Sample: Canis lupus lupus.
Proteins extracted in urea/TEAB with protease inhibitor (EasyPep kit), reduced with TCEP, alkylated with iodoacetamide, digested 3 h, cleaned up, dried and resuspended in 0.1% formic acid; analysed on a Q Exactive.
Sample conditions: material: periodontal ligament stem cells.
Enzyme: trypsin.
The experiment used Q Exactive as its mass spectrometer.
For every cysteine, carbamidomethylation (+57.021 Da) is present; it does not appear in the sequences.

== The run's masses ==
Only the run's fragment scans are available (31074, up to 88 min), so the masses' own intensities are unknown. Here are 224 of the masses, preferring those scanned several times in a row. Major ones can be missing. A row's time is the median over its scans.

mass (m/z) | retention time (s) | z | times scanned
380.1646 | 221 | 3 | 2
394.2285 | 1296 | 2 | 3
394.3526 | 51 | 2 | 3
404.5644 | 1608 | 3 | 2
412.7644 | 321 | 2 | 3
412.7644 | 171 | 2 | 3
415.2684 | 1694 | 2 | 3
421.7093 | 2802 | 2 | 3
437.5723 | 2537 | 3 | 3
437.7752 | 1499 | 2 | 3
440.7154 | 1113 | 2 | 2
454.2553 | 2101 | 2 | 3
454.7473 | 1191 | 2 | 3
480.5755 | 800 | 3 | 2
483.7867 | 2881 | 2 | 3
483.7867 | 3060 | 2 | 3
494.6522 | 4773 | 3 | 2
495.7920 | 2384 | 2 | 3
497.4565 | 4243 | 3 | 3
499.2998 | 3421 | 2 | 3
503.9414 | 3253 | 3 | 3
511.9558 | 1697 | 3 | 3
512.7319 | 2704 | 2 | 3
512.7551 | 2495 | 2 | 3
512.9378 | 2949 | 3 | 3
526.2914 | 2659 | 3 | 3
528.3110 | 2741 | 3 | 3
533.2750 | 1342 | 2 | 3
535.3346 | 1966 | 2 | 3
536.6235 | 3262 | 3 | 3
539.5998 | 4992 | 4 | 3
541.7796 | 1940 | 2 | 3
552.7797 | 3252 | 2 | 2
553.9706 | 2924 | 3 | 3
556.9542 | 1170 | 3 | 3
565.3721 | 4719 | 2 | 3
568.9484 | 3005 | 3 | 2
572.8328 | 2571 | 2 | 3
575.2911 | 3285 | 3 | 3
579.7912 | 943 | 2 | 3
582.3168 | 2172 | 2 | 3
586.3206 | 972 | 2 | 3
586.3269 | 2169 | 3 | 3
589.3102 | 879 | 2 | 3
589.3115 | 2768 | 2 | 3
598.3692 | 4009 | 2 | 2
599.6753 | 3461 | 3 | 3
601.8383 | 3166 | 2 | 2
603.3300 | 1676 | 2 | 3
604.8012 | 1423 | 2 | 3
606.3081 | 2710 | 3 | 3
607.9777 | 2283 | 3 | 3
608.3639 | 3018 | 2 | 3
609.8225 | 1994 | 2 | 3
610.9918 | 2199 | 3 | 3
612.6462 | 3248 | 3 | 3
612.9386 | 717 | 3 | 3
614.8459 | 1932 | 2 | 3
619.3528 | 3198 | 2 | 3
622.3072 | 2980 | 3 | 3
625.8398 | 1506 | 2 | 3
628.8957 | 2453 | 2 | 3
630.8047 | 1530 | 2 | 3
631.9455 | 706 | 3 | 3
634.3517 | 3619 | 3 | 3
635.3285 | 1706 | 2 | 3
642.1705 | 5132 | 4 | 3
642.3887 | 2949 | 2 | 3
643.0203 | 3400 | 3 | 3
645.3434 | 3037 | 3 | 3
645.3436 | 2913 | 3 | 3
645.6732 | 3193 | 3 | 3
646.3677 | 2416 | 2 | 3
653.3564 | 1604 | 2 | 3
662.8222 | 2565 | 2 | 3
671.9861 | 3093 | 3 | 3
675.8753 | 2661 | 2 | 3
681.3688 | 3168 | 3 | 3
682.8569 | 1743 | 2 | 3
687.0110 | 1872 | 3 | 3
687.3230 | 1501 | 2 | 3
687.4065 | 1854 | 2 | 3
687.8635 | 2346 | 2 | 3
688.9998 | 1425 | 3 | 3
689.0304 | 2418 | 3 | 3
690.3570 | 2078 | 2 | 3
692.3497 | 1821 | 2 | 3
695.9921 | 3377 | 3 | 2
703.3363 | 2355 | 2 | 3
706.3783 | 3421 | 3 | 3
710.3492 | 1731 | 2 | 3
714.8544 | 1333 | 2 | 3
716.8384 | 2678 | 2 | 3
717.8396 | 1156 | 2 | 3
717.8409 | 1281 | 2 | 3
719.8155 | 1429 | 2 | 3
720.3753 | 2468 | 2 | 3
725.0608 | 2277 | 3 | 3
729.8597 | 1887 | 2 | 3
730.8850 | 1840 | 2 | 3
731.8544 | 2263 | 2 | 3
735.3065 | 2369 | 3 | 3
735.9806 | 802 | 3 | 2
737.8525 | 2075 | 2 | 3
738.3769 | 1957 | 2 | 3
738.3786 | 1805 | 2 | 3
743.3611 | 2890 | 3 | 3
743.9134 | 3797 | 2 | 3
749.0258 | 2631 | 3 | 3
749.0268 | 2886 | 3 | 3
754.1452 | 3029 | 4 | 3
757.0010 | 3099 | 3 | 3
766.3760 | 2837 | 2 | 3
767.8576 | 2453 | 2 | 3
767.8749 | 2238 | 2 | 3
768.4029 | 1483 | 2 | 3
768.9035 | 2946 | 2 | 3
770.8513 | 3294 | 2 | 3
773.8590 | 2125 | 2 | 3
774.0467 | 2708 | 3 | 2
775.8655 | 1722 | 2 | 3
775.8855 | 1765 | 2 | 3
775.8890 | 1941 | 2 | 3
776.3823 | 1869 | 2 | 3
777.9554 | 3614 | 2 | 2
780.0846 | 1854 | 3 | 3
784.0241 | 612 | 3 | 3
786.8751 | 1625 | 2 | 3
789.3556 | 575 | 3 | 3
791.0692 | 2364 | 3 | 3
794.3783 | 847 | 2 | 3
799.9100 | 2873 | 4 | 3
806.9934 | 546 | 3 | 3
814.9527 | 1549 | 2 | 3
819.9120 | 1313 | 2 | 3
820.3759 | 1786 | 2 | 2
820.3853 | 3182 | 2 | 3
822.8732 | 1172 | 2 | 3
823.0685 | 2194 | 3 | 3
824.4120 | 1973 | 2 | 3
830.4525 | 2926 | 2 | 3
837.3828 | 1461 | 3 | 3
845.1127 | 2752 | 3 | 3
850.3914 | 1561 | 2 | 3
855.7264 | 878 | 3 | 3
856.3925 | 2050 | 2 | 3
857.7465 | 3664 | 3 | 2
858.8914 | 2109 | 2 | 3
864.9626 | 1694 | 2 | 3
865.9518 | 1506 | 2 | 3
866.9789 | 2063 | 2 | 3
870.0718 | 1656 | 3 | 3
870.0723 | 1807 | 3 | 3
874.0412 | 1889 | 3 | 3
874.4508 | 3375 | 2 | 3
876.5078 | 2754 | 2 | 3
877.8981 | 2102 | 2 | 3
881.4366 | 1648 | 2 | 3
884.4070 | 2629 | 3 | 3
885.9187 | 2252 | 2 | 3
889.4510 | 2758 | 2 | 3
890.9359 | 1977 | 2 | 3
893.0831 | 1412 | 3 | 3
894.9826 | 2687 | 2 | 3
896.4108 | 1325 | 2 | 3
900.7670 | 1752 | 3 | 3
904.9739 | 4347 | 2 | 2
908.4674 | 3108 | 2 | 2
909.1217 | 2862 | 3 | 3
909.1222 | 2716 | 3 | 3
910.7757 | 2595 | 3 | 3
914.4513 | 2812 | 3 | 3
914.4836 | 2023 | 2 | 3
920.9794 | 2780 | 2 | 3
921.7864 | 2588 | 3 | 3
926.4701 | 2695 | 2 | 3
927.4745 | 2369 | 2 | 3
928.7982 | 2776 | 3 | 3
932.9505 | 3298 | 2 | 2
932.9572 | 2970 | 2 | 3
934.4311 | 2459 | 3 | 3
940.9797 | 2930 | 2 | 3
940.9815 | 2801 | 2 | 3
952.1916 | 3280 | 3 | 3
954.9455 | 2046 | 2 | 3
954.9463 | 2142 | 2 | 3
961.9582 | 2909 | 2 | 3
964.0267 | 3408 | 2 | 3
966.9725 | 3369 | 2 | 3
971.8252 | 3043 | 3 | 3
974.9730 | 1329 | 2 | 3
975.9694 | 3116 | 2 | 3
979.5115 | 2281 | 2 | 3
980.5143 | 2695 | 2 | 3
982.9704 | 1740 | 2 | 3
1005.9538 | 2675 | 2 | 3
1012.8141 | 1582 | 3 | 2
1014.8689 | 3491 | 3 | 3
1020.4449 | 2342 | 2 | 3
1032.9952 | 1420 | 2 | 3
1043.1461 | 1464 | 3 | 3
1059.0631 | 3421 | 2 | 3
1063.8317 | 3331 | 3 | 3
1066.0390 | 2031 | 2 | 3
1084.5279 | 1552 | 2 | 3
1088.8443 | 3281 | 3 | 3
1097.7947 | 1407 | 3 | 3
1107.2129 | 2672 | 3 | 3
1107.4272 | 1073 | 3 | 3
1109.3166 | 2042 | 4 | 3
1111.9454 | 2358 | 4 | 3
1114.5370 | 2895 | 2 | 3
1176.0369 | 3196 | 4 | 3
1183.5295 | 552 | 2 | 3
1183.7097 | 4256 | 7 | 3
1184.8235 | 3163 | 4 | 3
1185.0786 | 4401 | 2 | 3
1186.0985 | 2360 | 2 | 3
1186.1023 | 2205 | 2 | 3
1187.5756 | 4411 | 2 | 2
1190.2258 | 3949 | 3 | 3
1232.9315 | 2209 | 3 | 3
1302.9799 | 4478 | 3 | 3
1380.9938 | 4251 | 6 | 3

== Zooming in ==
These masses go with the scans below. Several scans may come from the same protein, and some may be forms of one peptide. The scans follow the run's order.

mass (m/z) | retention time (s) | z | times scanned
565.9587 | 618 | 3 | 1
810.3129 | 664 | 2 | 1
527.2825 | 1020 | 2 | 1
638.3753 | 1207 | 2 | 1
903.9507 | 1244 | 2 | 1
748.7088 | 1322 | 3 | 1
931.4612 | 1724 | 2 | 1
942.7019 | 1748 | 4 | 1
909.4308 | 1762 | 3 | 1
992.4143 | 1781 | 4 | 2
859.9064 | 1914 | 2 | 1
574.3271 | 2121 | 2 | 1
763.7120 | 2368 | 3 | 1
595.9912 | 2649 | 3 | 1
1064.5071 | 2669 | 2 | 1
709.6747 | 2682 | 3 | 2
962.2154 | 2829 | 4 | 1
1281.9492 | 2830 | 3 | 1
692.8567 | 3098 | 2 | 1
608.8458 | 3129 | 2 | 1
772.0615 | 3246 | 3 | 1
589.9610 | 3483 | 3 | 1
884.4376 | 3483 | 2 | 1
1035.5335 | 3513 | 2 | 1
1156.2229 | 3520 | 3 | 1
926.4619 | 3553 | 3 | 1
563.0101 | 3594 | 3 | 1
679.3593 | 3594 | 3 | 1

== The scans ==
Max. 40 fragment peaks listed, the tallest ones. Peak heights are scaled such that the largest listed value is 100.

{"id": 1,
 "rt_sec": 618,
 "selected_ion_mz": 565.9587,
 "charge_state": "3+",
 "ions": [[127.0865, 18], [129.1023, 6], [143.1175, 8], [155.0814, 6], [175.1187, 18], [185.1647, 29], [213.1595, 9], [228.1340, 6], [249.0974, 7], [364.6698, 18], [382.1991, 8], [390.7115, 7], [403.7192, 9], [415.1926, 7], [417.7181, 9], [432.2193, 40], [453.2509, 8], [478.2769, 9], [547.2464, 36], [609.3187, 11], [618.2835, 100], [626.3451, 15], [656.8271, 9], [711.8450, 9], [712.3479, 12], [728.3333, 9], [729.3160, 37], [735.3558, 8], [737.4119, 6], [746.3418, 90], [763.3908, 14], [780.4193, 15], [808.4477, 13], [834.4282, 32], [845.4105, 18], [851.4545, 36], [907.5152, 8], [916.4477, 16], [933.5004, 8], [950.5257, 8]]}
Assignment: no reliable match

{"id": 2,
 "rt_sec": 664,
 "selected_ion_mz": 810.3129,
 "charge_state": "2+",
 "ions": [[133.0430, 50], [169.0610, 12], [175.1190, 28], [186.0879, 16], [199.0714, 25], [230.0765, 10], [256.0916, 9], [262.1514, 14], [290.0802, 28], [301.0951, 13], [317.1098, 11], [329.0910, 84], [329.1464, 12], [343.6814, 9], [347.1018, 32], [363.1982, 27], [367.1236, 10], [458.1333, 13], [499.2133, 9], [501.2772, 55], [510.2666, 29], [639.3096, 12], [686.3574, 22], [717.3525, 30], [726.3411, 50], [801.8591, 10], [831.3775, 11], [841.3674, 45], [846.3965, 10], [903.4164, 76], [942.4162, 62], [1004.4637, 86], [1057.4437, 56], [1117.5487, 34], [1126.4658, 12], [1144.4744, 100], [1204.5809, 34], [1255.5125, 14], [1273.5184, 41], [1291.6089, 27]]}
Assignment: EGCESDTDSEFTSR 99%
From: LIM domain 7 (LMO7, A0A8C0QLL6)
Peak annotations: 133.0430 immonium C(cam) | 169.0610 b2-H2O+ | 175.1190 y1+ | 262.1514 y2+ | 290.0802 internal CE | 329.0910 b3-H2O+ | 347.1018 b3+ | 363.1982 y3+ | 458.1333 b4-H2O+ | 510.2666 y4+ | 639.3096 y5+ | 726.3411 y6+ | 841.3674 y7+ | 942.4162 y8+ | 1057.4437 y9+ | 1126.4658 y10-H2O+ | 1144.4744 y10+ | 1255.5125 y11-H2O+ | 1273.5184 y11+

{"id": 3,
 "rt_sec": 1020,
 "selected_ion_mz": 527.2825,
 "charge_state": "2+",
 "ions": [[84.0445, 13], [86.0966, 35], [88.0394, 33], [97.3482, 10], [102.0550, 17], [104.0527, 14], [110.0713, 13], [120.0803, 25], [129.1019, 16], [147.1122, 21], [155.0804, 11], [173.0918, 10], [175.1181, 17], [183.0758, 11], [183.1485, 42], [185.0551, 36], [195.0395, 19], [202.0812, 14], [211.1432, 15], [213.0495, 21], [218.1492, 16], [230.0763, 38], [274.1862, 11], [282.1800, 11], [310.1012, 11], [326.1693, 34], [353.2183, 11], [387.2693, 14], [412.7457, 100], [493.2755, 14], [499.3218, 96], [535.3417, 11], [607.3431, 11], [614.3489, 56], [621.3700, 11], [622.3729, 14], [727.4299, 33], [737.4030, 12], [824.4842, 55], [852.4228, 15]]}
Assignment: DNPLDPALAK 99%
From: Leucine-rich repeat-containing protein 59 (A0A8C0SB73)
Peak annotations: 86.0966 immonium L/I | 88.0394 a1+ | 129.1019 y1-H2O+ | 147.1122 y1+ | 183.1485 internal PL-CO | 202.0812 a2+ | 211.1432 internal PL | 213.0495 b2-NH3+ | 218.1492 y2+ | 230.0763 b2+ | 282.1800 internal PAL | 310.1012 b3-NH3+ | 326.1693 internal PLD | 353.2183 internal PALA | 412.7457 y8++ | 499.3218 y5+ | 607.3431 internal PLDPAL | 614.3489 y6+ | 727.4299 y7+ | 824.4842 y8+

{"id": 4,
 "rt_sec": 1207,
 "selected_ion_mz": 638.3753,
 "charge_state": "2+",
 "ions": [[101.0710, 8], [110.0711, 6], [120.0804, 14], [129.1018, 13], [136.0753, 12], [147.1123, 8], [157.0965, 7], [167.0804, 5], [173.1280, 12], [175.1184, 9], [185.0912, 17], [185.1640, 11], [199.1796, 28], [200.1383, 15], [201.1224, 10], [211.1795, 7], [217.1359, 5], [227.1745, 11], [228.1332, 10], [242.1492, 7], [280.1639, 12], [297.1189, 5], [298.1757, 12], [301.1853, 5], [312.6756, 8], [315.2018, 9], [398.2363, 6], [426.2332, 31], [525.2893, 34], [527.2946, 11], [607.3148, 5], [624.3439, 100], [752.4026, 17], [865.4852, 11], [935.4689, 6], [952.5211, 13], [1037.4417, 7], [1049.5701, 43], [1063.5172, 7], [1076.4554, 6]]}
Assignment: LLPSLQPPGPTR 99%
From: Low-density lipoprotein receptor-related protein 10 (A0A8C0RNL0)
Peak annotations: 101.0710 immonium Q | 157.0965 internal PS-CO | 167.0804 internal PS-H2O | 173.1280 internal SL-CO | 175.1184 y1+ | 185.0912 internal PS | 199.1796 a2+ | 201.1224 internal SL | 227.1745 b2+ | 242.1492 internal LQ | 280.1639 internal LPS-H2O | 298.1757 internal LPS | 312.6756 y6++ | 426.2332 internal PSLQ | 525.2893 y10++ | 527.2946 y5+ | 607.3148 y6-NH3+ | 624.3439 y6+ | 752.4026 y7+ | 865.4852 y8+ | 952.5211 y9+ | 1049.5701 y10+

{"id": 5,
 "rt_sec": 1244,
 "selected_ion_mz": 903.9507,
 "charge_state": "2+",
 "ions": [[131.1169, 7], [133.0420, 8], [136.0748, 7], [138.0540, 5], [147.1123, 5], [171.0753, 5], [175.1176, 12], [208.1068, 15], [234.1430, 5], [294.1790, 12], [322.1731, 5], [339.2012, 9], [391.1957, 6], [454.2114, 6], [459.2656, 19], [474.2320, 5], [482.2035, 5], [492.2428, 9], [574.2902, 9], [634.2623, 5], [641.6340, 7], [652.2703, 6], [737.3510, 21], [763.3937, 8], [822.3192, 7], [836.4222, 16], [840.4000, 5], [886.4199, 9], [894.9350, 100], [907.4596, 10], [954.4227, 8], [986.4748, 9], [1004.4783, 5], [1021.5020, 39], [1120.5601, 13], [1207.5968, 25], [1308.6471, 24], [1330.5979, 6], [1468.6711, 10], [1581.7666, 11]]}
Assignment: QPLCTSVNAVYDNAVR 90%
From: Leucine-rich repeat-containing protein 59 (A0A8C0SB73)
Peak annotations: 133.0420 immonium C(cam) | 136.0748 immonium Y | 175.1176 y1+ | 208.1068 b2-H2O+ | 322.1731 b3-NH3+ | 339.2012 b3+ | 459.2656 y4+ | 482.2035 b4-NH3+ | 574.2902 y5+ | 737.3510 y6+ | 836.4222 y7+ | 894.9350 precursor-H2O++ | 907.4596 y8+ | 954.4227 b9-NH3+ | 1004.4783 y9-NH3+ | 1021.5020 y9+ | 1120.5601 y10+ | 1207.5968 y11+ | 1308.6471 y12+ | 1330.5979 b12-H2O+ | 1468.6711 y13+ | 1581.7666 y14+

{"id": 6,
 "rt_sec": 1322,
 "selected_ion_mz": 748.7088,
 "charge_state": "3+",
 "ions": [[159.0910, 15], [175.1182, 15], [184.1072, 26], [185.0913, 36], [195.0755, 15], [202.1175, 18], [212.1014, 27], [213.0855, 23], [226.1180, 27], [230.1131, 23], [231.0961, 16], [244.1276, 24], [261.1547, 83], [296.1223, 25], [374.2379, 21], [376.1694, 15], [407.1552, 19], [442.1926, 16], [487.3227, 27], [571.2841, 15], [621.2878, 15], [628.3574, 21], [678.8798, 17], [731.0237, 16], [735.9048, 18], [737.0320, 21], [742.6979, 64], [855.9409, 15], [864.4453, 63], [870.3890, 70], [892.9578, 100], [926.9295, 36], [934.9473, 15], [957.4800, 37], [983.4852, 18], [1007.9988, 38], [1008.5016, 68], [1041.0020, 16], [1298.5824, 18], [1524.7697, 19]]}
Assignment: QTTEGPCNTPRPGVFDLINK 99%
From: Enoyl-CoA delta isomerase 2 (ECI2, A0A8C0RGX9)
Peak annotations: 202.1175 a2+ | 212.1014 b2-H2O+ | 213.0855 b2-NH3+ | 230.1131 b2+ | 231.0961 internal TE | 244.1276 y2-NH3+ | 261.1547 y2+ | 374.2379 y3+ | 442.1926 b4-H2O+ | 487.3227 y4+ | 628.3574 y11++ | 678.8798 y12++ | 735.9048 y13++ | 742.6979 precursor-H2O+++ | 855.9409 y15-NH3++ | 864.4453 y15++ | 870.3890 b16-H2O++ | 892.9578 y16++ | 926.9295 b17-H2O++ | 957.4800 y17++ | 983.4852 b18-H2O++ | 1007.9988 y18++ | 1008.5016 y18++ M+1

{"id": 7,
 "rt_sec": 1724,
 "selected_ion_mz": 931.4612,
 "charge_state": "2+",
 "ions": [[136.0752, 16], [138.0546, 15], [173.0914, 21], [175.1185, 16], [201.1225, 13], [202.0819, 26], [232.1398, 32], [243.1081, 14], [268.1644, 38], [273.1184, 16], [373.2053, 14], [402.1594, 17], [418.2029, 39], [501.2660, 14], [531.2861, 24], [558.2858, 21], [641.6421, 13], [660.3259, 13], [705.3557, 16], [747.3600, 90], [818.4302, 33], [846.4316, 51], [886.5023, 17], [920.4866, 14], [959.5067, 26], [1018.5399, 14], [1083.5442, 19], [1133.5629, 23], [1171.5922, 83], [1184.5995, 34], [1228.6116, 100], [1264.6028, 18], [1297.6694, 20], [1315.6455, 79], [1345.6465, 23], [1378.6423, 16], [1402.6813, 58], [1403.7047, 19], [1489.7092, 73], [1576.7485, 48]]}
Assignment: ATLSSSSGPDLVSELGEGR 99%
From: LIM domain 7 (LMO7, A0A8C0QLL6)
Peak annotations: 173.0914 b2+ | 175.1185 y1+ | 201.1225 internal LS | 232.1398 y2+ | 268.1644 b3-H2O+ | 373.2053 b4+ | 418.2029 y4+ | 531.2861 y5+ | 660.3259 y6+ | 747.3600 y7+ | 846.4316 y8+ | 959.5067 y9+ | 1171.5922 y11+ | 1228.6116 y12+ | 1315.6455 y13+ | 1402.6813 y14+ | 1489.7092 y15+ | 1576.7485 y16+

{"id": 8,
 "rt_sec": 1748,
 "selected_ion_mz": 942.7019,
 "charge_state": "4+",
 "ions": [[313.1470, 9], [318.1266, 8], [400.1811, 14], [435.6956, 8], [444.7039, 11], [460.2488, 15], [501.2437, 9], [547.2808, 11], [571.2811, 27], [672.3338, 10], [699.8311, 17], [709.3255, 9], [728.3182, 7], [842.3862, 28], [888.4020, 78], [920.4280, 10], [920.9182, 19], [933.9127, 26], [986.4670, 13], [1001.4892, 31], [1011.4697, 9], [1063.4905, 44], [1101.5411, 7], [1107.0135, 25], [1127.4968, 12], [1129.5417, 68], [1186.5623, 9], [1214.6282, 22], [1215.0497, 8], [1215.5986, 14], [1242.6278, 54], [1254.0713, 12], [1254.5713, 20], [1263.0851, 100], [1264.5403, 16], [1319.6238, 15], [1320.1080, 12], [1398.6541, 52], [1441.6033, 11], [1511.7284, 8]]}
Assignment: REDAVTTDIQLPSQSPMEEQLPDSLSSQHSPSTR with an M+1 precursor 90%
From: LIM domain 7 (LMO7, A0A8C0QLL6)
Peak annotations: 313.1470 internal PSQ | 318.1266 internal TTD | 400.1811 internal PSQS | 435.6956 b8-H2O++ | 444.7039 b8++ | 460.2488 y4+ | 501.2437 b9++ | 547.2808 y5+ | 571.2811 b5+ | 672.3338 b6+ | 699.8311 y13++ | 709.3255 y19+++ | 842.3862 y23+++ | 888.4020 b8+ | 986.4670 y9+ | 1001.4892 b9+ | 1063.4905 y19++ | 1107.0135 y20++ | 1129.5417 b10+ | 1214.6282 a11+ | 1242.6278 b11+ | 1254.0713 y23-H2O++ | 1254.5713 y23-NH3++ | 1263.0851 y23++ | 1319.6238 y24++ | 1398.6541 y13+ | 1511.7284 y14+

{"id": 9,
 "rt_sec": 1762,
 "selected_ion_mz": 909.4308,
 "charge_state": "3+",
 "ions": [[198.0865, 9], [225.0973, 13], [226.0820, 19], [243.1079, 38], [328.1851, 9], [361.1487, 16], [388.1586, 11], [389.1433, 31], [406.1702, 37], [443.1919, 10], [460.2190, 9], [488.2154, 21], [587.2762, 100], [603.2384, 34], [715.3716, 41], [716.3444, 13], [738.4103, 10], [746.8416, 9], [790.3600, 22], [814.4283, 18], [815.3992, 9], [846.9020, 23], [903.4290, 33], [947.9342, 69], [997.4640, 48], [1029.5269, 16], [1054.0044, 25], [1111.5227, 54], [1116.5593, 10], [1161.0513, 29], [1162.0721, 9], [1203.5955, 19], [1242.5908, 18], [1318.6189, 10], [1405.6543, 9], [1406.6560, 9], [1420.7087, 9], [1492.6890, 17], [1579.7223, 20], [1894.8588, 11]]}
Assignment: QNYVDLVSDLSSSDSSSQVKPEADR 99%
From: Enoyl-CoA delta isomerase 2 (ECI2, A0A8C0RGX9)
Peak annotations: 225.0973 b2-H2O+ | 226.0820 b2-NH3+ | 243.1079 b2+ | 328.1851 internal VDL | 388.1586 b3-H2O+ | 389.1433 b3-NH3+ | 406.1702 b3+ | 488.2154 b4-NH3+ | 587.2762 y5+ | 603.2384 b5-NH3+ | 715.3716 y6+ | 746.8416 y14++ | 790.3600 y15++ | 814.4283 y7+ | 815.3992 b7-NH3+ | 846.9020 y16++ | 903.4290 precursor-H2O+++ | 947.9342 y18++ | 997.4640 y19++ | 1029.5269 y9+ | 1054.0044 y20++ | 1111.5227 y21++ | 1116.5593 y10+ | 1161.0513 y22++ | 1203.5955 y11+ | 1242.5908 y23++ | 1318.6189 y12+ | 1405.6543 y13+ | 1406.6560 y13+ M+1 | 1492.6890 y14+ | 1579.7223 y15+ | 1894.8588 y18+

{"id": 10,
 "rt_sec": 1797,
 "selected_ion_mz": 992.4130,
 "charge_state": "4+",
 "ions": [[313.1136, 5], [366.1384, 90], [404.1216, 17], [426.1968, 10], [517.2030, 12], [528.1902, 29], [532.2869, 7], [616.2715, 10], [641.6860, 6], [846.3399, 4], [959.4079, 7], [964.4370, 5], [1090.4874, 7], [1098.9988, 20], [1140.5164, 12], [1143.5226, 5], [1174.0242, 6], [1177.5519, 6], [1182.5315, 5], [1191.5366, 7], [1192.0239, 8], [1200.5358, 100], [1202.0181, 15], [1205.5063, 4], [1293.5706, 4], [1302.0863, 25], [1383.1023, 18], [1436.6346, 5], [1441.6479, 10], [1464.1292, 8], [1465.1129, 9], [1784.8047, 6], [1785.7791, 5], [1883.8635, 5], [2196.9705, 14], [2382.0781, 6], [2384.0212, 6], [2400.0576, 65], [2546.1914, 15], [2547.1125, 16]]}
Assignment: unidentified

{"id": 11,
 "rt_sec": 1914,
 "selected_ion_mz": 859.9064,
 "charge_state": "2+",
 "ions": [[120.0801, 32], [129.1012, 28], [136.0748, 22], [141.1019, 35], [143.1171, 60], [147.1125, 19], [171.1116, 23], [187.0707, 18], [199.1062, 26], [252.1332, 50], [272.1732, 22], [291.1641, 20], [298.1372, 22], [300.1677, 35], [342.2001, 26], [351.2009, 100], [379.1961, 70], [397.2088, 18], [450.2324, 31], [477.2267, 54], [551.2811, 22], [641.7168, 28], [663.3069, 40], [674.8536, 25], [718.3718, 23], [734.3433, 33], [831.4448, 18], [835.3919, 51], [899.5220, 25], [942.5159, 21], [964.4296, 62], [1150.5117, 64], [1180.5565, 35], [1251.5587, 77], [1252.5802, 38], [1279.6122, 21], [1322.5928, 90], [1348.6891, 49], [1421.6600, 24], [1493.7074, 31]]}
Assignment: EPAVATWETAWGEGSK 99%
From: LIM domain 7 (LMO7, A0A8C0QLL6)
Peak annotations: 129.1012 y1-H2O+ | 143.1171 internal AV-CO | 147.1125 y1+ | 171.1116 internal AV | 187.0707 internal GE | 199.1062 a2+ | 291.1641 y3+ | 298.1372 b3+ | 379.1961 b4-H2O+ | 397.2088 b4+ | 450.2324 b5-H2O+ | 477.2267 y5+ | 551.2811 b6-H2O+ | 663.3069 y6+ | 734.3433 y7+ | 835.3919 y8+ | 964.4296 y9+ | 1150.5117 y10+ | 1251.5587 y11+ | 1322.5928 y12+ | 1421.6600 y13+

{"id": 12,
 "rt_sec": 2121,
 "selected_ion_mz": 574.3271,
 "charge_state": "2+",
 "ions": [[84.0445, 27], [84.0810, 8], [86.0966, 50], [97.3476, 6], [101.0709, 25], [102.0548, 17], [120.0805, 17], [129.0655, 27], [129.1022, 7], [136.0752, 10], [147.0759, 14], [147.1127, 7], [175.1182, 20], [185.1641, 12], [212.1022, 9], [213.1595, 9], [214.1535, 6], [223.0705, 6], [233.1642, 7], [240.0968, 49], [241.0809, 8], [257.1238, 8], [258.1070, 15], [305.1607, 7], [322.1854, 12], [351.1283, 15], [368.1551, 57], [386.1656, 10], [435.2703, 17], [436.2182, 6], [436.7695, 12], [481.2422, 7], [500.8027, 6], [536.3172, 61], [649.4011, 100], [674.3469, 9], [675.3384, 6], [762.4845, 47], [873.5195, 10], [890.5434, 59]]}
Assignment: EQQILTLFR 99%
From: Endoribonuclease LACTB2 (A0A8C0MVT7)
Peak annotations: 84.0445 immonium E-H2O | 86.0966 immonium L/I | 101.0709 immonium Q | 102.0548 a1+ | 120.0805 immonium F | 175.1182 y1+ | 240.0968 b2-H2O+ | 241.0809 b2-NH3+ | 257.1238 internal QQ | 258.1070 b2+ | 305.1607 y2-NH3+ | 322.1854 y2+ | 368.1551 b3-H2O+ | 386.1656 b3+ | 435.2703 y3+ | 436.7695 y7-H2O++ | 481.2422 b4-H2O+ | 500.8027 y8-H2O++ | 536.3172 y4+ | 649.4011 y5+ | 762.4845 y6+ | 873.5195 y7-NH3+ | 890.5434 y7+

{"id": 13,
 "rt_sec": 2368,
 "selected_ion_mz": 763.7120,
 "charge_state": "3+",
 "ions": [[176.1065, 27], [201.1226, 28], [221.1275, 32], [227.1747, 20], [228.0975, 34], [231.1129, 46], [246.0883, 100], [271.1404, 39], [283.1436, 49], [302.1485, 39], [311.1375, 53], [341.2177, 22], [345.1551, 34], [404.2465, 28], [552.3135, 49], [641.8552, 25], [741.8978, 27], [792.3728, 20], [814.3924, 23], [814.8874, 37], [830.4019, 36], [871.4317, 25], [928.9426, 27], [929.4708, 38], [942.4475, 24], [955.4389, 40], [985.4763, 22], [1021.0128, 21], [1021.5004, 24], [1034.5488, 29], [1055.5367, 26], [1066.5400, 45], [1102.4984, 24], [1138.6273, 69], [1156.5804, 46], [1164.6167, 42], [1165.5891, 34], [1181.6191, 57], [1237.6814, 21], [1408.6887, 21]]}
Assignment: FTALDLGYGDAVHVYDGPGPPK 99%
From: Low-density lipoprotein receptor-related protein 10 (A0A8C0RNL0)
Peak annotations: 221.1275 a2+ | 231.1129 b2-H2O+ | 302.1485 b3-H2O+ | 341.2177 y3+ | 552.3135 y6+ | 814.8874 y16++ | 830.4019 y8+ | 871.4317 y17++ | 928.9426 y18++ | 929.4708 y9+ | 985.4763 y19++ | 1021.0128 y20++ | 1066.5400 y10+ | 1165.5891 y11+ | 1408.6887 y14+

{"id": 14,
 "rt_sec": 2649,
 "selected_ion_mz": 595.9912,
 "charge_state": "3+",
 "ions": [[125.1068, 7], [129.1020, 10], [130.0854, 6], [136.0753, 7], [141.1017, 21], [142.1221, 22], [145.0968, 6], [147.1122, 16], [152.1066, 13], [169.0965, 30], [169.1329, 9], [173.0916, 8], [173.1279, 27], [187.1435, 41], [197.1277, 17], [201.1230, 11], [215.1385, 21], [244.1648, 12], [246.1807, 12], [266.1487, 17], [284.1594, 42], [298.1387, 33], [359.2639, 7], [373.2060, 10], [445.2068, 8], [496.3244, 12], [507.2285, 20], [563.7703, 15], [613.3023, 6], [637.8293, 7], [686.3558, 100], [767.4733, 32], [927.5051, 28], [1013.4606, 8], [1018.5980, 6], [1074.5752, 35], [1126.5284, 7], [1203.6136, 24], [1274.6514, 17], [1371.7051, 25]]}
Assignment: LTSLPAEFCGLTHLVK 99%
From: Leucine-rich repeat-containing protein 59 (A0A8C0SB73)
Peak annotations: 129.1020 y1-H2O+ | 130.0854 y1-NH3+ | 141.1017 internal PA-CO | 147.1122 y1+ | 169.0965 internal PA | 173.1279 internal SL-CO | 187.1435 a2+ | 197.1277 b2-H2O+ | 201.1230 internal SL | 215.1385 b2+ | 246.1807 y2+ | 284.1594 b3-H2O+ | 298.1387 internal PAE | 359.2639 y3+ | 445.2068 internal PAEF | 496.3244 y4+ | 637.8293 y11++ | 686.3558 y12++ | 767.4733 y7+ | 927.5051 y8+ | 1074.5752 y9+ | 1203.6136 y10+ | 1274.6514 y11+ | 1371.7051 y12+

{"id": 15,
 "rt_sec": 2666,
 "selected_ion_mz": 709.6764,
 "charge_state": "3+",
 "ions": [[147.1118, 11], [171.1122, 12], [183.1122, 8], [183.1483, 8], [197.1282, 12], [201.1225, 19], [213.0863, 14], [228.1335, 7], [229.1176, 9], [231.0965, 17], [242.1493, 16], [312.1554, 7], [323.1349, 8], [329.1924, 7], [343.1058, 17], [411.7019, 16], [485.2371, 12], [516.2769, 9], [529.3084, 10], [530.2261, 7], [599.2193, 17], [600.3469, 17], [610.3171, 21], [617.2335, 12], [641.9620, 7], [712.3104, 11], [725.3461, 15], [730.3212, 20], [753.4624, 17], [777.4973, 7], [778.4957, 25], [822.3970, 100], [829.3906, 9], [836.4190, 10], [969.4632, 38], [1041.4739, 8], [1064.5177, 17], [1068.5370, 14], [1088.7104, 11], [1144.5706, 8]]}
Assignment: EACAQGLVTEVFPDSTFQK 99%
From: Enoyl-CoA delta isomerase 2 (ECI2, A0A8C0RGX9)
Peak annotations: 147.1118 y1+ | 171.1122 internal GL | 183.1122 internal VT-H2O | 201.1225 internal VT | 213.0863 internal PD | 229.1176 internal EV | 231.0965 internal TE | 343.1058 b3-H2O+ | 411.7019 y7++ | 485.2371 y8++ | 599.2193 b6-H2O+ | 610.3171 y5+ | 617.2335 b6+ | 712.3104 b7-H2O+ | 725.3461 y6+ | 730.3212 b7+ | 822.3970 y7+ | 829.3906 b8+ | 969.4632 y8+ | 1041.4739 b10-H2O+ | 1068.5370 y9+

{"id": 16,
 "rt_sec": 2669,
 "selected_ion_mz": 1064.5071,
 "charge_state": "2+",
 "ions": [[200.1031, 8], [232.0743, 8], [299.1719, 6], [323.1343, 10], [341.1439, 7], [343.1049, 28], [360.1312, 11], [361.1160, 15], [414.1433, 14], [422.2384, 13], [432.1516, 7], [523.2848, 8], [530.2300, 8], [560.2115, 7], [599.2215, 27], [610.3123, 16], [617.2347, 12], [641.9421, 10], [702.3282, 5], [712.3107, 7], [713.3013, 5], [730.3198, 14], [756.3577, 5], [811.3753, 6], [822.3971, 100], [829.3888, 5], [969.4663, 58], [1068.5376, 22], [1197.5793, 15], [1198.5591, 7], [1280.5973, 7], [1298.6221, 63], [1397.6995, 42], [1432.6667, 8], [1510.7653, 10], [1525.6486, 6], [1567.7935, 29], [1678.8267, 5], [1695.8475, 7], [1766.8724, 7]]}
Assignment: EACAQGLVTEVFPDSTFQK with an M+1 precursor 99%
From: Enoyl-CoA delta isomerase 2 (ECI2, A0A8C0RGX9)
Peak annotations: 200.1031 internal AQ | 232.0743 internal AC | 299.1719 internal QGL | 343.1049 b3-H2O+ | 360.1312 internal CAQ | 361.1160 b3+ | 414.1433 b4-H2O+ | 422.2384 y3+ | 432.1516 b4+ | 523.2848 y4+ | 560.2115 b5+ | 599.2215 b6-H2O+ | 610.3123 y5+ | 617.2347 b6+ | 712.3107 b7-H2O+ | 713.3013 b7-NH3+ | 730.3198 b7+ | 811.3753 b8-H2O+ | 822.3971 y7+ | 829.3888 b8+ | 969.4663 y8+ | 1068.5376 y9+ | 1197.5793 y10+ | 1280.5973 y11-H2O+ | 1298.6221 y11+ | 1397.6995 y12+ | 1510.7653 y13+ | 1567.7935 y14+ | 1678.8267 y15-NH3+ | 1695.8475 y15+ | 1766.8724 y16+

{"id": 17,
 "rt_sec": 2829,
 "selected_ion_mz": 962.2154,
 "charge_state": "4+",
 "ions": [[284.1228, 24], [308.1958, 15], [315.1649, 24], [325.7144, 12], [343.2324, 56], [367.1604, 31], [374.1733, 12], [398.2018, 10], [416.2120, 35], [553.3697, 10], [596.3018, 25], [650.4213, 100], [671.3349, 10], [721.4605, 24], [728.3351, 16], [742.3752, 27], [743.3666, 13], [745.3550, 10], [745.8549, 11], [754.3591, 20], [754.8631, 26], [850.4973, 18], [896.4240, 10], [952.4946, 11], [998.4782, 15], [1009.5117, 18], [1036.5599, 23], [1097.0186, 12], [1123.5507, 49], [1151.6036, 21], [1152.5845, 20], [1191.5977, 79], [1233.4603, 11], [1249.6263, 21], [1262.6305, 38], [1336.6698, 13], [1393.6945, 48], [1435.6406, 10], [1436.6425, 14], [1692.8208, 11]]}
Assignment: SQVTPSAAPLEALDGNTGPACEGGAVGGQDGEEAPPLPVK with an M+2 precursor 85%; or SQVTPSAAPLEALDGN(deam)TGPACEGGAVGGQDGEEAPPLPVK with an M+1 precursor 5%
A deamidated peptide is hard to tell from a heavier isotope of the unmodified one.
From: Low-density lipoprotein receptor-related protein 10 (A0A8C0RNL0)
Peak annotations for the first candidate: 308.1958 internal PPL | 315.1649 b3+ | 325.7144 y6++ | 343.2324 y3+ | 398.2018 b4-H2O+ | 416.2120 b4+ | 553.3697 y5+ | 650.4213 y6+ | 671.3349 b7+ | 721.4605 y7+ | 742.3752 b8+ | 850.4973 y8+ | 1036.5599 y10+ | 1152.5845 b12+ | 1262.6305 y12-NH3+ | 1336.6698 y13+ | 1393.6945 y14+

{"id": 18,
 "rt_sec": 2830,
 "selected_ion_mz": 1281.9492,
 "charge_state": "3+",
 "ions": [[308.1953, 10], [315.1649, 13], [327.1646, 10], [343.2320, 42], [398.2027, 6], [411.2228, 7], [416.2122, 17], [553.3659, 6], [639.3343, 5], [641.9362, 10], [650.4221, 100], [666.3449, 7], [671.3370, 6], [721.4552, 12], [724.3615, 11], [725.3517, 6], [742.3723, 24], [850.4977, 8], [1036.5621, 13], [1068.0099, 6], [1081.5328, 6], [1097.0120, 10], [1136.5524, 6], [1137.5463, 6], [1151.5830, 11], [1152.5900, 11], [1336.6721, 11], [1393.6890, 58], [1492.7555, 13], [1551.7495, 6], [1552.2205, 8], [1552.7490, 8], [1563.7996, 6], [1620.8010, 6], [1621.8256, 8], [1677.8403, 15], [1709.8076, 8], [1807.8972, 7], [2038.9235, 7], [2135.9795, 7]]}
Assignment: SQVTPSAAPLEALDGNTGPACEGGAVGGQDGEEAPPLPVK 99%
From: Low-density lipoprotein receptor-related protein 10 (A0A8C0RNL0)
Peak annotations: 308.1953 internal PPL | 315.1649 b3+ | 327.1646 internal PSAA | 343.2320 y3+ | 398.2027 b4-H2O+ | 411.2228 internal APLE | 416.2122 b4+ | 553.3659 y5+ | 639.3343 internal PLEALD | 650.4221 y6+ | 671.3370 b7+ | 721.4552 y7+ | 724.3615 b8-H2O+ | 725.3517 b8-NH3+ | 742.3723 b8+ | 850.4977 y8+ | 1036.5621 y10+ | 1068.0099 y22++ | 1081.5328 b11+ | 1151.5830 y11+ | 1152.5900 b12+ | 1336.6721 y13+ | 1393.6890 y14+ | 1492.7555 y15+ | 1551.7495 b16+ | 1552.7490 b16+ M+1 | 1563.7996 y16+ | 1620.8010 y17+ | 1677.8403 y18+ | 1709.8076 b18+

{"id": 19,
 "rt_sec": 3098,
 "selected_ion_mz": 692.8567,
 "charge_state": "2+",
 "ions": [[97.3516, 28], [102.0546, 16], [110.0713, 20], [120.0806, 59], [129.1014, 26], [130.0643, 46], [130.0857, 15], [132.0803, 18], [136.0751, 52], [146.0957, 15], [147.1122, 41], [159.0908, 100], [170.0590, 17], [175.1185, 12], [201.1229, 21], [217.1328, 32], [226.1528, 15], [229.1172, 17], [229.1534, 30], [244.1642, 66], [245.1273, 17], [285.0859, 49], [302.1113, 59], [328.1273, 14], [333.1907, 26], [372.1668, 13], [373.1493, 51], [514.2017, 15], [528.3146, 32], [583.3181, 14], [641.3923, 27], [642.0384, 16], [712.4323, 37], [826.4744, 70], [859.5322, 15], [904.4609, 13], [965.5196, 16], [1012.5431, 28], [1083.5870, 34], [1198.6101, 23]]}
Assignment: WDAWNALGNLPK 99%
From: Enoyl-CoA delta isomerase 2 (ECI2, A0A8C0RGX9)
Peak annotations: 129.1014 y1-H2O+ | 130.0857 y1-NH3+ | 147.1122 y1+ | 159.0908 immonium W | 226.1528 y2-H2O+ | 244.1642 y2+ | 302.1113 b2+ | 372.1668 internal AWN | 373.1493 b3+ | 528.3146 y5+ | 641.3923 y6+ | 712.4323 y7+ | 826.4744 y8+ | 1012.5431 y9+ | 1083.5870 y10+ | 1198.6101 y11+

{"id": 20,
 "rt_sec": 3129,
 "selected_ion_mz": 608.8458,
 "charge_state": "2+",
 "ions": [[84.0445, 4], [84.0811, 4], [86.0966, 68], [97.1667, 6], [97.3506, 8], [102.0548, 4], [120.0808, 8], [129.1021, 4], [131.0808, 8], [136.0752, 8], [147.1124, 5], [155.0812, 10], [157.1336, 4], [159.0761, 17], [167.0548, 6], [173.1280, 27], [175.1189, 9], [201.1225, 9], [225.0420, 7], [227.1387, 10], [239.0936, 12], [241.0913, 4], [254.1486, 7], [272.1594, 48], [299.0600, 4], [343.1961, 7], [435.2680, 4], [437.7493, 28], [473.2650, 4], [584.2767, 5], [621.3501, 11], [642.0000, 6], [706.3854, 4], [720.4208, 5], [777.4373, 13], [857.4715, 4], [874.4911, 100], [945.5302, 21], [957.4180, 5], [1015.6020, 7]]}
Assignment: SALAPGVWFLR 99%
From: Major facilitator superfamily (MFS) profile domain-containing protein (A0A8C0T460)
Peak annotations: 86.0966 immonium L/I | 120.0808 immonium F | 131.0808 a2+ | 155.0812 internal PG | 159.0761 b2+ | 175.1189 y1+ | 254.1486 b3-H2O+ | 272.1594 b3+ | 343.1961 b4+ | 435.2680 y3+ | 437.7493 y7++ | 473.2650 y8++ | 621.3501 y4+ | 720.4208 y5+ | 777.4373 y6+ | 857.4715 y7-NH3+ | 874.4911 y7+ | 945.5302 y8+

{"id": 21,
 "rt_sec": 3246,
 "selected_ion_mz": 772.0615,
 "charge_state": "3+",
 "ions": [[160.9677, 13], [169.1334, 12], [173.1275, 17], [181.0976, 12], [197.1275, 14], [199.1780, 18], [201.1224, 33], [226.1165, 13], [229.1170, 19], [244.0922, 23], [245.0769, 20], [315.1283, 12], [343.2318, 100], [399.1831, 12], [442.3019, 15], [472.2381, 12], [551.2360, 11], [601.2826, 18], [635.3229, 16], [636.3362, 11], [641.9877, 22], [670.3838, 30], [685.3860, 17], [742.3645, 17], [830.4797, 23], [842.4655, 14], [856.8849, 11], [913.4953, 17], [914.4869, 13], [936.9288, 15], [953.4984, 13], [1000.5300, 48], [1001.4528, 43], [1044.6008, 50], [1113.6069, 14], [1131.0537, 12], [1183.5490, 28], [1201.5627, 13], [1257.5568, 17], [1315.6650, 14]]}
Assignment: DKLDGN(deam)ELDLSLSDLNEVPVK 80%
From: Leucine-rich repeat-containing protein 59 (A0A8C0SB73), if the peptide is right
Peak annotations: 169.1334 internal VP-CO | 173.1275 internal LS-CO | 197.1275 internal VP | 201.1224 internal LS | 226.1165 b2-H2O+ | 229.1170 internal LD | 244.0922 internal NE | 245.0769 internal N(deam)E | 343.2318 y3+ | 442.3019 y4+ | 472.2381 b4+ | 601.2826 b11++ | 685.3860 y6+ | 913.4953 y8+ | 936.9288 b17++ | 1000.5300 y9+ | 1001.4528 b9+ | 1113.6069 y10+ | 1183.5490 b11-H2O+ | 1201.5627 b11+

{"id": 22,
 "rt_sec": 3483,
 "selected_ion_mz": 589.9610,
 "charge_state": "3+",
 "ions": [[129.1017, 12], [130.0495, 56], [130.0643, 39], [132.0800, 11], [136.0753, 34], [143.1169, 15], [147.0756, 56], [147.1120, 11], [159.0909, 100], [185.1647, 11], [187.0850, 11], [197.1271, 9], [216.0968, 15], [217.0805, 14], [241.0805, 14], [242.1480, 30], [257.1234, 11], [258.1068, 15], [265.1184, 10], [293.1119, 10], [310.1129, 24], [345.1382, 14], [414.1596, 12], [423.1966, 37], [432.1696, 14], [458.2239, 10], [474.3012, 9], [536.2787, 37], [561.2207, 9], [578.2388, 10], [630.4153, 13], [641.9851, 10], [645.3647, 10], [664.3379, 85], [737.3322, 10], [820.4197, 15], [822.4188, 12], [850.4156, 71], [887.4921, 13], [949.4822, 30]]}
Assignment: GHDILQWVLQTDSQQ 99%
From: Leucine-rich repeat-containing protein 59 (A0A8C0SB73)
Peak annotations: 130.0495 y1-NH3+ | 147.0756 y1+ | 159.0909 immonium W | 216.0968 internal SQ | 217.0805 internal TD | 242.1480 internal LQ | 257.1234 y2-H2O+ | 258.1068 y2-NH3+ | 310.1129 b3+ | 345.1382 y3-NH3+ | 423.1966 b4+ | 432.1696 internal QTDS | 458.2239 internal LQTD | 536.2787 b5+ | 578.2388 y5+ | 664.3379 b6+ | 822.4188 a7+ | 850.4156 b7+ | 949.4822 b8+

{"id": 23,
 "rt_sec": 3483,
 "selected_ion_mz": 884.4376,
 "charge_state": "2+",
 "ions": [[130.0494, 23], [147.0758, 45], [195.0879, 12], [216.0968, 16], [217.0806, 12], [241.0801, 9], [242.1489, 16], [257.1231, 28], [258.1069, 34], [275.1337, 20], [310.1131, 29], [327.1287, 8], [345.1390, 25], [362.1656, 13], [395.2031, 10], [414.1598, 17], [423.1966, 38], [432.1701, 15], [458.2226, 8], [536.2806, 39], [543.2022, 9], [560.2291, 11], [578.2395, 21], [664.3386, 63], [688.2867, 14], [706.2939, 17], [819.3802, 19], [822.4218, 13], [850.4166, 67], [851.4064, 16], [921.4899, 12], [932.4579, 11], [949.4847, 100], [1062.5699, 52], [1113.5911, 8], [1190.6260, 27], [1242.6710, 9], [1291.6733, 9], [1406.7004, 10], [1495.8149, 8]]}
The same neutral mass as scan 22, at another charge and at about the same time. The peaks in common include that scan's b3+, b4+, b5+, b6+, b7+, b8+, y1+ and y5+.
Assignment: GHDILQWVLQTDSQQ 99%
From: Leucine-rich repeat-containing protein 59 (A0A8C0SB73)
Peak annotations: 130.0494 y1-NH3+ | 147.0758 y1+ | 195.0879 b2+ | 216.0968 internal SQ | 217.0806 internal TD | 242.1489 internal LQ | 257.1231 y2-H2O+ | 258.1069 y2-NH3+ | 275.1337 y2+ | 310.1131 b3+ | 345.1390 y3-NH3+ | 362.1656 y3+ | 395.2031 a4+ | 423.1966 b4+ | 432.1701 internal QTDS | 458.2226 internal LQTD | 536.2806 b5+ | 560.2291 y5-H2O+ | 578.2395 y5+ | 664.3386 b6+ | 688.2867 y6-H2O+ | 706.2939 y6+ | 819.3802 y7+ | 822.4218 a7+ | 850.4166 b7+ | 921.4899 a8+ | 932.4579 b8-NH3+ | 949.4847 b8+ | 1062.5699 b9+ | 1190.6260 b10+ | 1291.6733 b11+ | 1406.7004 b12+

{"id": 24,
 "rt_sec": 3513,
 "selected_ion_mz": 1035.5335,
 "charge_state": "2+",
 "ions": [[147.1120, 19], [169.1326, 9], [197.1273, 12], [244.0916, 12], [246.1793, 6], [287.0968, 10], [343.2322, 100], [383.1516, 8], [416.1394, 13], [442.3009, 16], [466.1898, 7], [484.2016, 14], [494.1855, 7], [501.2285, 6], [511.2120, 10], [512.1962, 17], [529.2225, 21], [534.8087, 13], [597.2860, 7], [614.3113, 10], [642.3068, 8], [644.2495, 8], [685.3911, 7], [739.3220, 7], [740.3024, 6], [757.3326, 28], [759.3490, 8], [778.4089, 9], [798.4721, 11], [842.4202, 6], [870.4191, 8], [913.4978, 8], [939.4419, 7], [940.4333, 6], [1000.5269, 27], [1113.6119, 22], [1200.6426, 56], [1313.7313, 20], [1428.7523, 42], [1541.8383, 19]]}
Assignment: LDGNELDLSLSDLNEVPVK 99%
From: Leucine-rich repeat-containing protein 59 (A0A8C0SB73)
Peak annotations: 147.1120 y1+ | 169.1326 internal VP-CO | 197.1273 internal VP | 244.0916 internal NE | 246.1793 y2+ | 287.0968 internal DGN | 343.2322 y3+ | 383.1516 b4-NH3+ | 416.1394 internal DGNE | 442.3009 y4+ | 501.2285 a5+ | 511.2120 b5-H2O+ | 512.1962 b5-NH3+ | 529.2225 b5+ | 614.3113 a6+ | 642.3068 b6+ | 685.3911 y6+ | 739.3220 b7-H2O+ | 740.3024 b7-NH3+ | 757.3326 b7+ | 798.4721 y7+ | 842.4202 a8+ | 870.4191 b8+ | 913.4978 y8+ | 939.4419 b9-H2O+ | 1000.5269 y9+ | 1113.6119 y10+ | 1200.6426 y11+ | 1313.7313 y12+ | 1428.7523 y13+ | 1541.8383 y14+

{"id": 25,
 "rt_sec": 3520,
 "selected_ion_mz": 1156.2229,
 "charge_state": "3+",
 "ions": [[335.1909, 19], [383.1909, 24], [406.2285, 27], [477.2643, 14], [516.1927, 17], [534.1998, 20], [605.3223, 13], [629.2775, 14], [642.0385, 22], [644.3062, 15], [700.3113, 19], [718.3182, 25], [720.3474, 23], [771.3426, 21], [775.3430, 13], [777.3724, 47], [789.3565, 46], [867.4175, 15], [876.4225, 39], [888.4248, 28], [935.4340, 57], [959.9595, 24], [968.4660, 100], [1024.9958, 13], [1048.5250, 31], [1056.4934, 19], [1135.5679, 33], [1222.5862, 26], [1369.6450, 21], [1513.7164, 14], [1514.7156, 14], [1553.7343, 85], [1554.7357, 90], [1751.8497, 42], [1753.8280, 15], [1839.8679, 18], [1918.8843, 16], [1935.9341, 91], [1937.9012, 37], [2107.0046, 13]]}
Assignment: SSETEIAAVGEGVMGLPSPTPSFSSLSQDQAATSK 99%
From: LIM domain 7 (LMO7, A0A8C0QLL6)
Peak annotations: 335.1909 y3+ | 383.1909 internal PSPT | 406.2285 y4+ | 477.2643 y5+ | 516.1927 b5-H2O+ | 534.1998 b5+ | 605.3223 y6+ | 629.2775 b6-H2O+ | 700.3113 b7-H2O+ | 718.3182 b7+ | 720.3474 y7+ | 771.3426 b8-H2O+ | 777.3724 y15++ | 789.3565 b8+ | 867.4175 y17-H2O++ | 876.4225 y17++ | 888.4248 b9+ | 935.4340 y9+ | 959.9595 y19-NH3++ | 968.4660 y19++ | 1024.9958 y20++ | 1048.5250 y10+ | 1056.4934 b11-H2O+ | 1135.5679 y11+ | 1222.5862 y12+ | 1369.6450 y13+ | 1513.7164 b16-H2O+ | 1514.7156 b16-H2O+ M+1 | 1553.7343 y15+ | 1554.7357 y15+ M+1 | 1751.8497 y17+ | 1918.8843 y19-NH3+ | 1935.9341 y19+

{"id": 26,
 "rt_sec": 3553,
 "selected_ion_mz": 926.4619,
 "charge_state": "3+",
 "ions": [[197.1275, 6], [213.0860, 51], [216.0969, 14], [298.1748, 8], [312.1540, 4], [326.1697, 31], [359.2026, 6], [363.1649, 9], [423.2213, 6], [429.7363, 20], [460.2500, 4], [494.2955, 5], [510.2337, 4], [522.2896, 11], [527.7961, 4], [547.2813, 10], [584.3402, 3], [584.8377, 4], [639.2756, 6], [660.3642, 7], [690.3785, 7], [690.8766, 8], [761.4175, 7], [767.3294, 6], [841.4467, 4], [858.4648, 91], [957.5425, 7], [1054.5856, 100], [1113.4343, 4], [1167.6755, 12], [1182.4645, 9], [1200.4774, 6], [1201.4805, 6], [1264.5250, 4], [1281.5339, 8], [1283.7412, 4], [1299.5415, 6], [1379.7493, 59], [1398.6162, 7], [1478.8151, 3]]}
Assignment: SQFFEQGSSDSVVPDLPVPTLSTPSR 99%
From: LIM domain 7 (LMO7, A0A8C0QLL6)
Peak annotations: 197.1275 internal VP | 213.0860 internal PD | 216.0969 b2+ | 298.1748 internal VPT | 312.1540 internal VPD | 326.1697 internal PDL | 359.2026 y3+ | 363.1649 b3+ | 423.2213 internal PDLP | 429.7363 y8++ | 460.2500 y4+ | 510.2337 b4+ | 522.2896 internal PDLPV | 527.7961 y10++ | 547.2813 y5+ | 584.3402 y11++ | 584.8377 y11++ M+1 | 639.2756 b5+ | 660.3642 y6+ | 690.3785 y13++ | 690.8766 y13++ M+1 | 761.4175 y7+ | 767.3294 b6+ | 841.4467 y8-NH3+ | 858.4648 y8+ | 957.5425 y9+ | 1054.5856 y10+ | 1167.6755 y11+ | 1182.4645 b11-H2O+ | 1200.4774 b11+ | 1201.4805 b11+ M+1 | 1281.5339 b12-H2O+ | 1299.5415 b12+ | 1379.7493 y13+ | 1398.6162 b13+ | 1478.8151 y14+

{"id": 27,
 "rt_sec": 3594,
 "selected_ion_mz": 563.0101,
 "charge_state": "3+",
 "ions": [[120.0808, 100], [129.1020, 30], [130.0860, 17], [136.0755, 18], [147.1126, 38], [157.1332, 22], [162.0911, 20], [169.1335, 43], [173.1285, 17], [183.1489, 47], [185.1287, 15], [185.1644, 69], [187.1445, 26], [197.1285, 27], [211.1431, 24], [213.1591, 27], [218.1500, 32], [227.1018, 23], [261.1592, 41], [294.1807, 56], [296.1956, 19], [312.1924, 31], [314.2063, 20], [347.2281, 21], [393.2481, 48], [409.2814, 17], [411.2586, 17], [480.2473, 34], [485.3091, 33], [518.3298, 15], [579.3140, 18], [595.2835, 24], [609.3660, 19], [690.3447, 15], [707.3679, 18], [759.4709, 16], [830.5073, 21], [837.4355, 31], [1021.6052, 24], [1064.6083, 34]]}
Assignment: LVTLPVSFAQLK(carb)SLK 90%
From: Leucine-rich repeat-containing protein 59 (A0A8C0SB73)
Peak annotations: 120.0808 immonium F | 129.1020 y1-H2O+ | 130.0860 y1-NH3+ | 147.1126 y1+ | 185.1644 a2+ | 213.1591 b2+ | 294.1807 internal TLP-H2O | 296.1956 b3-H2O+ | 312.1924 internal TLP | 314.2063 b3+ | 347.2281 y3+ | 409.2814 b4-H2O+ | 411.2586 internal VTLP | 485.3091 internal LK(carb)SL | 518.3298 y4+ | 759.4709 y6+ | 830.5073 y7+ | 1064.6083 y9+

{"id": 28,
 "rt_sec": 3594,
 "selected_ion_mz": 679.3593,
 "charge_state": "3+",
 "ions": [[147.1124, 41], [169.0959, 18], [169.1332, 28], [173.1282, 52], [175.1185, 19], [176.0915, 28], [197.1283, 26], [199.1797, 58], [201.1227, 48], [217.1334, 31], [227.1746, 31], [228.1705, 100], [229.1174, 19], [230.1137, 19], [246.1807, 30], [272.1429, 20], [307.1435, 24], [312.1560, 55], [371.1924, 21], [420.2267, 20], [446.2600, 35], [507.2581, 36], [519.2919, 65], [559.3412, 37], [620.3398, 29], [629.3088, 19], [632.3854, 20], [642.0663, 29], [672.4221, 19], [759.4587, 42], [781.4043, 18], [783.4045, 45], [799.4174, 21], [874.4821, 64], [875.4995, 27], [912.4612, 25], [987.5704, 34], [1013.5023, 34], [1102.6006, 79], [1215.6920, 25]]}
Assignment: ILIDTGEPAITEYISCLK 90%
From: Endoribonuclease LACTB2 (A0A8C0MVT7)
Peak annotations: 147.1124 y1+ | 199.1797 a2+ | 227.1746 b2+ | 420.2267 y3+ | 507.2581 y4+ | 620.3398 y5+ | 783.4045 y6+ | 1013.5023 y8+

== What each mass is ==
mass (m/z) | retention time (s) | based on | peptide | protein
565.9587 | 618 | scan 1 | unassigned | -
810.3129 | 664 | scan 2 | EGCESDTDSEFTSR | LMO7
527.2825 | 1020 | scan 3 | DNPLDPALAK | Leucine-rich repeat-containing protein 59 (A0A8C0SB73)
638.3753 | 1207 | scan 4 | LLPSLQPPGPTR | Low-density lipoprotein receptor-related protein 10 (A0A8C0RNL0)
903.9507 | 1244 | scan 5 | QPLCTSVNAVYDNAVR | Leucine-rich repeat-containing protein 59 (A0A8C0SB73)
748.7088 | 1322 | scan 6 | QTTEGPCNTPRPGVFDLINK | ECI2
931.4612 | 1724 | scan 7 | ATLSSSSGPDLVSELGEGR | LMO7
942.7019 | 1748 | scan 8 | REDAVTTDIQLPSQSPMEEQLPDSLSSQHSPSTR with an M+1 precursor | LMO7
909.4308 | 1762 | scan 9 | QNYVDLVSDLSSSDSSSQVKPEADR | ECI2
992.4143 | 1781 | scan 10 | unassigned | -
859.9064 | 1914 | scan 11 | EPAVATWETAWGEGSK | LMO7
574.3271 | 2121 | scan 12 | EQQILTLFR | Endoribonuclease LACTB2 (A0A8C0MVT7)
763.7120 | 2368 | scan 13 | FTALDLGYGDAVHVYDGPGPPK | Low-density lipoprotein receptor-related protein 10 (A0A8C0RNL0)
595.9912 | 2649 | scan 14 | LTSLPAEFCGLTHLVK | Leucine-rich repeat-containing protein 59 (A0A8C0SB73)
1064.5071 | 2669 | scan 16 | EACAQGLVTEVFPDSTFQK with an M+1 precursor | ECI2
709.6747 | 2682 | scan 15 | EACAQGLVTEVFPDSTFQK | ECI2
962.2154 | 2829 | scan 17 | SQVTPSAAPLEALDGNTGPACEGGAVGGQDGEEAPPLPVK with an M+2 precursor | Low-density lipoprotein receptor-related protein 10 (A0A8C0RNL0)
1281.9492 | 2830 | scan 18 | SQVTPSAAPLEALDGNTGPACEGGAVGGQDGEEAPPLPVK | Low-density lipoprotein receptor-related protein 10 (A0A8C0RNL0)
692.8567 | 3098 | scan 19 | WDAWNALGNLPK | ECI2
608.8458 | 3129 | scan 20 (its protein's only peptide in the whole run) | SALAPGVWFLR | Major facilitator superfamily (MFS) profile domain-containing protein (A0A8C0T460) (rests on one peptide)
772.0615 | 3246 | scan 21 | DKLDGN(deam)ELDLSLSDLNEVPVK (uncertain) | Leucine-rich repeat-containing protein 59 (A0A8C0SB73), if the peptide is right
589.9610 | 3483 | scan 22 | GHDILQWVLQTDSQQ | Leucine-rich repeat-containing protein 59 (A0A8C0SB73)
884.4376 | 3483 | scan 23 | GHDILQWVLQTDSQQ | Leucine-rich repeat-containing protein 59 (A0A8C0SB73)
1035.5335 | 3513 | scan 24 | LDGNELDLSLSDLNEVPVK | Leucine-rich repeat-containing protein 59 (A0A8C0SB73)
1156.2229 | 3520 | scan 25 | SSETEIAAVGEGVMGLPSPTPSFSSLSQDQAATSK | LMO7
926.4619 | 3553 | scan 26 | SQFFEQGSSDSVVPDLPVPTLSTPSR | LMO7
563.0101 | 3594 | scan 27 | LVTLPVSFAQLK(carb)SLK | Leucine-rich repeat-containing protein 59 (A0A8C0SB73)
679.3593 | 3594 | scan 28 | ILIDTGEPAITEYISCLK | Endoribonuclease LACTB2 (A0A8C0MVT7)

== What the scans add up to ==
- Scans 2, 7, 8, 11, 25 and 26: 6 peptides of LIM domain 7 (LMO7, A0A8C0QLL6). These scans cover residues 217-230, 959-992, 1077-1130, 1330-1355 and 1426-1441 of its 1806 residues.
- Scans 3, 5, 14, 22, 23, 24 and 27: 6 peptides of Leucine-rich repeat-containing protein 59 (A0A8C0SB73). These scans cover residues 181-199, 217-232, 263-277, 283-292, 439-454 and 458-472 of its 472 residues. Scan 21 may belong here too.
- Scans 4, 13, 17 and 18: 3 peptides of Low-density lipoprotein receptor-related protein 10 (A0A8C0RNL0). These scans cover residues 238-259, 582-621 and 664-675 of its 715 residues.
- Scans 6, 9, 15, 16 and 19: 4 peptides of Enoyl-CoA delta isomerase 2 (ECI2, A0A8C0RGX9). These scans cover residues 68-87, 90-101, 106-130 and 306-324 of its 430 residues.
- Scans 12 and 28: 2 peptides of Endoribonuclease LACTB2 (A0A8C0MVT7). These scans cover residues 142-159 and 320-328 of its 414 residues.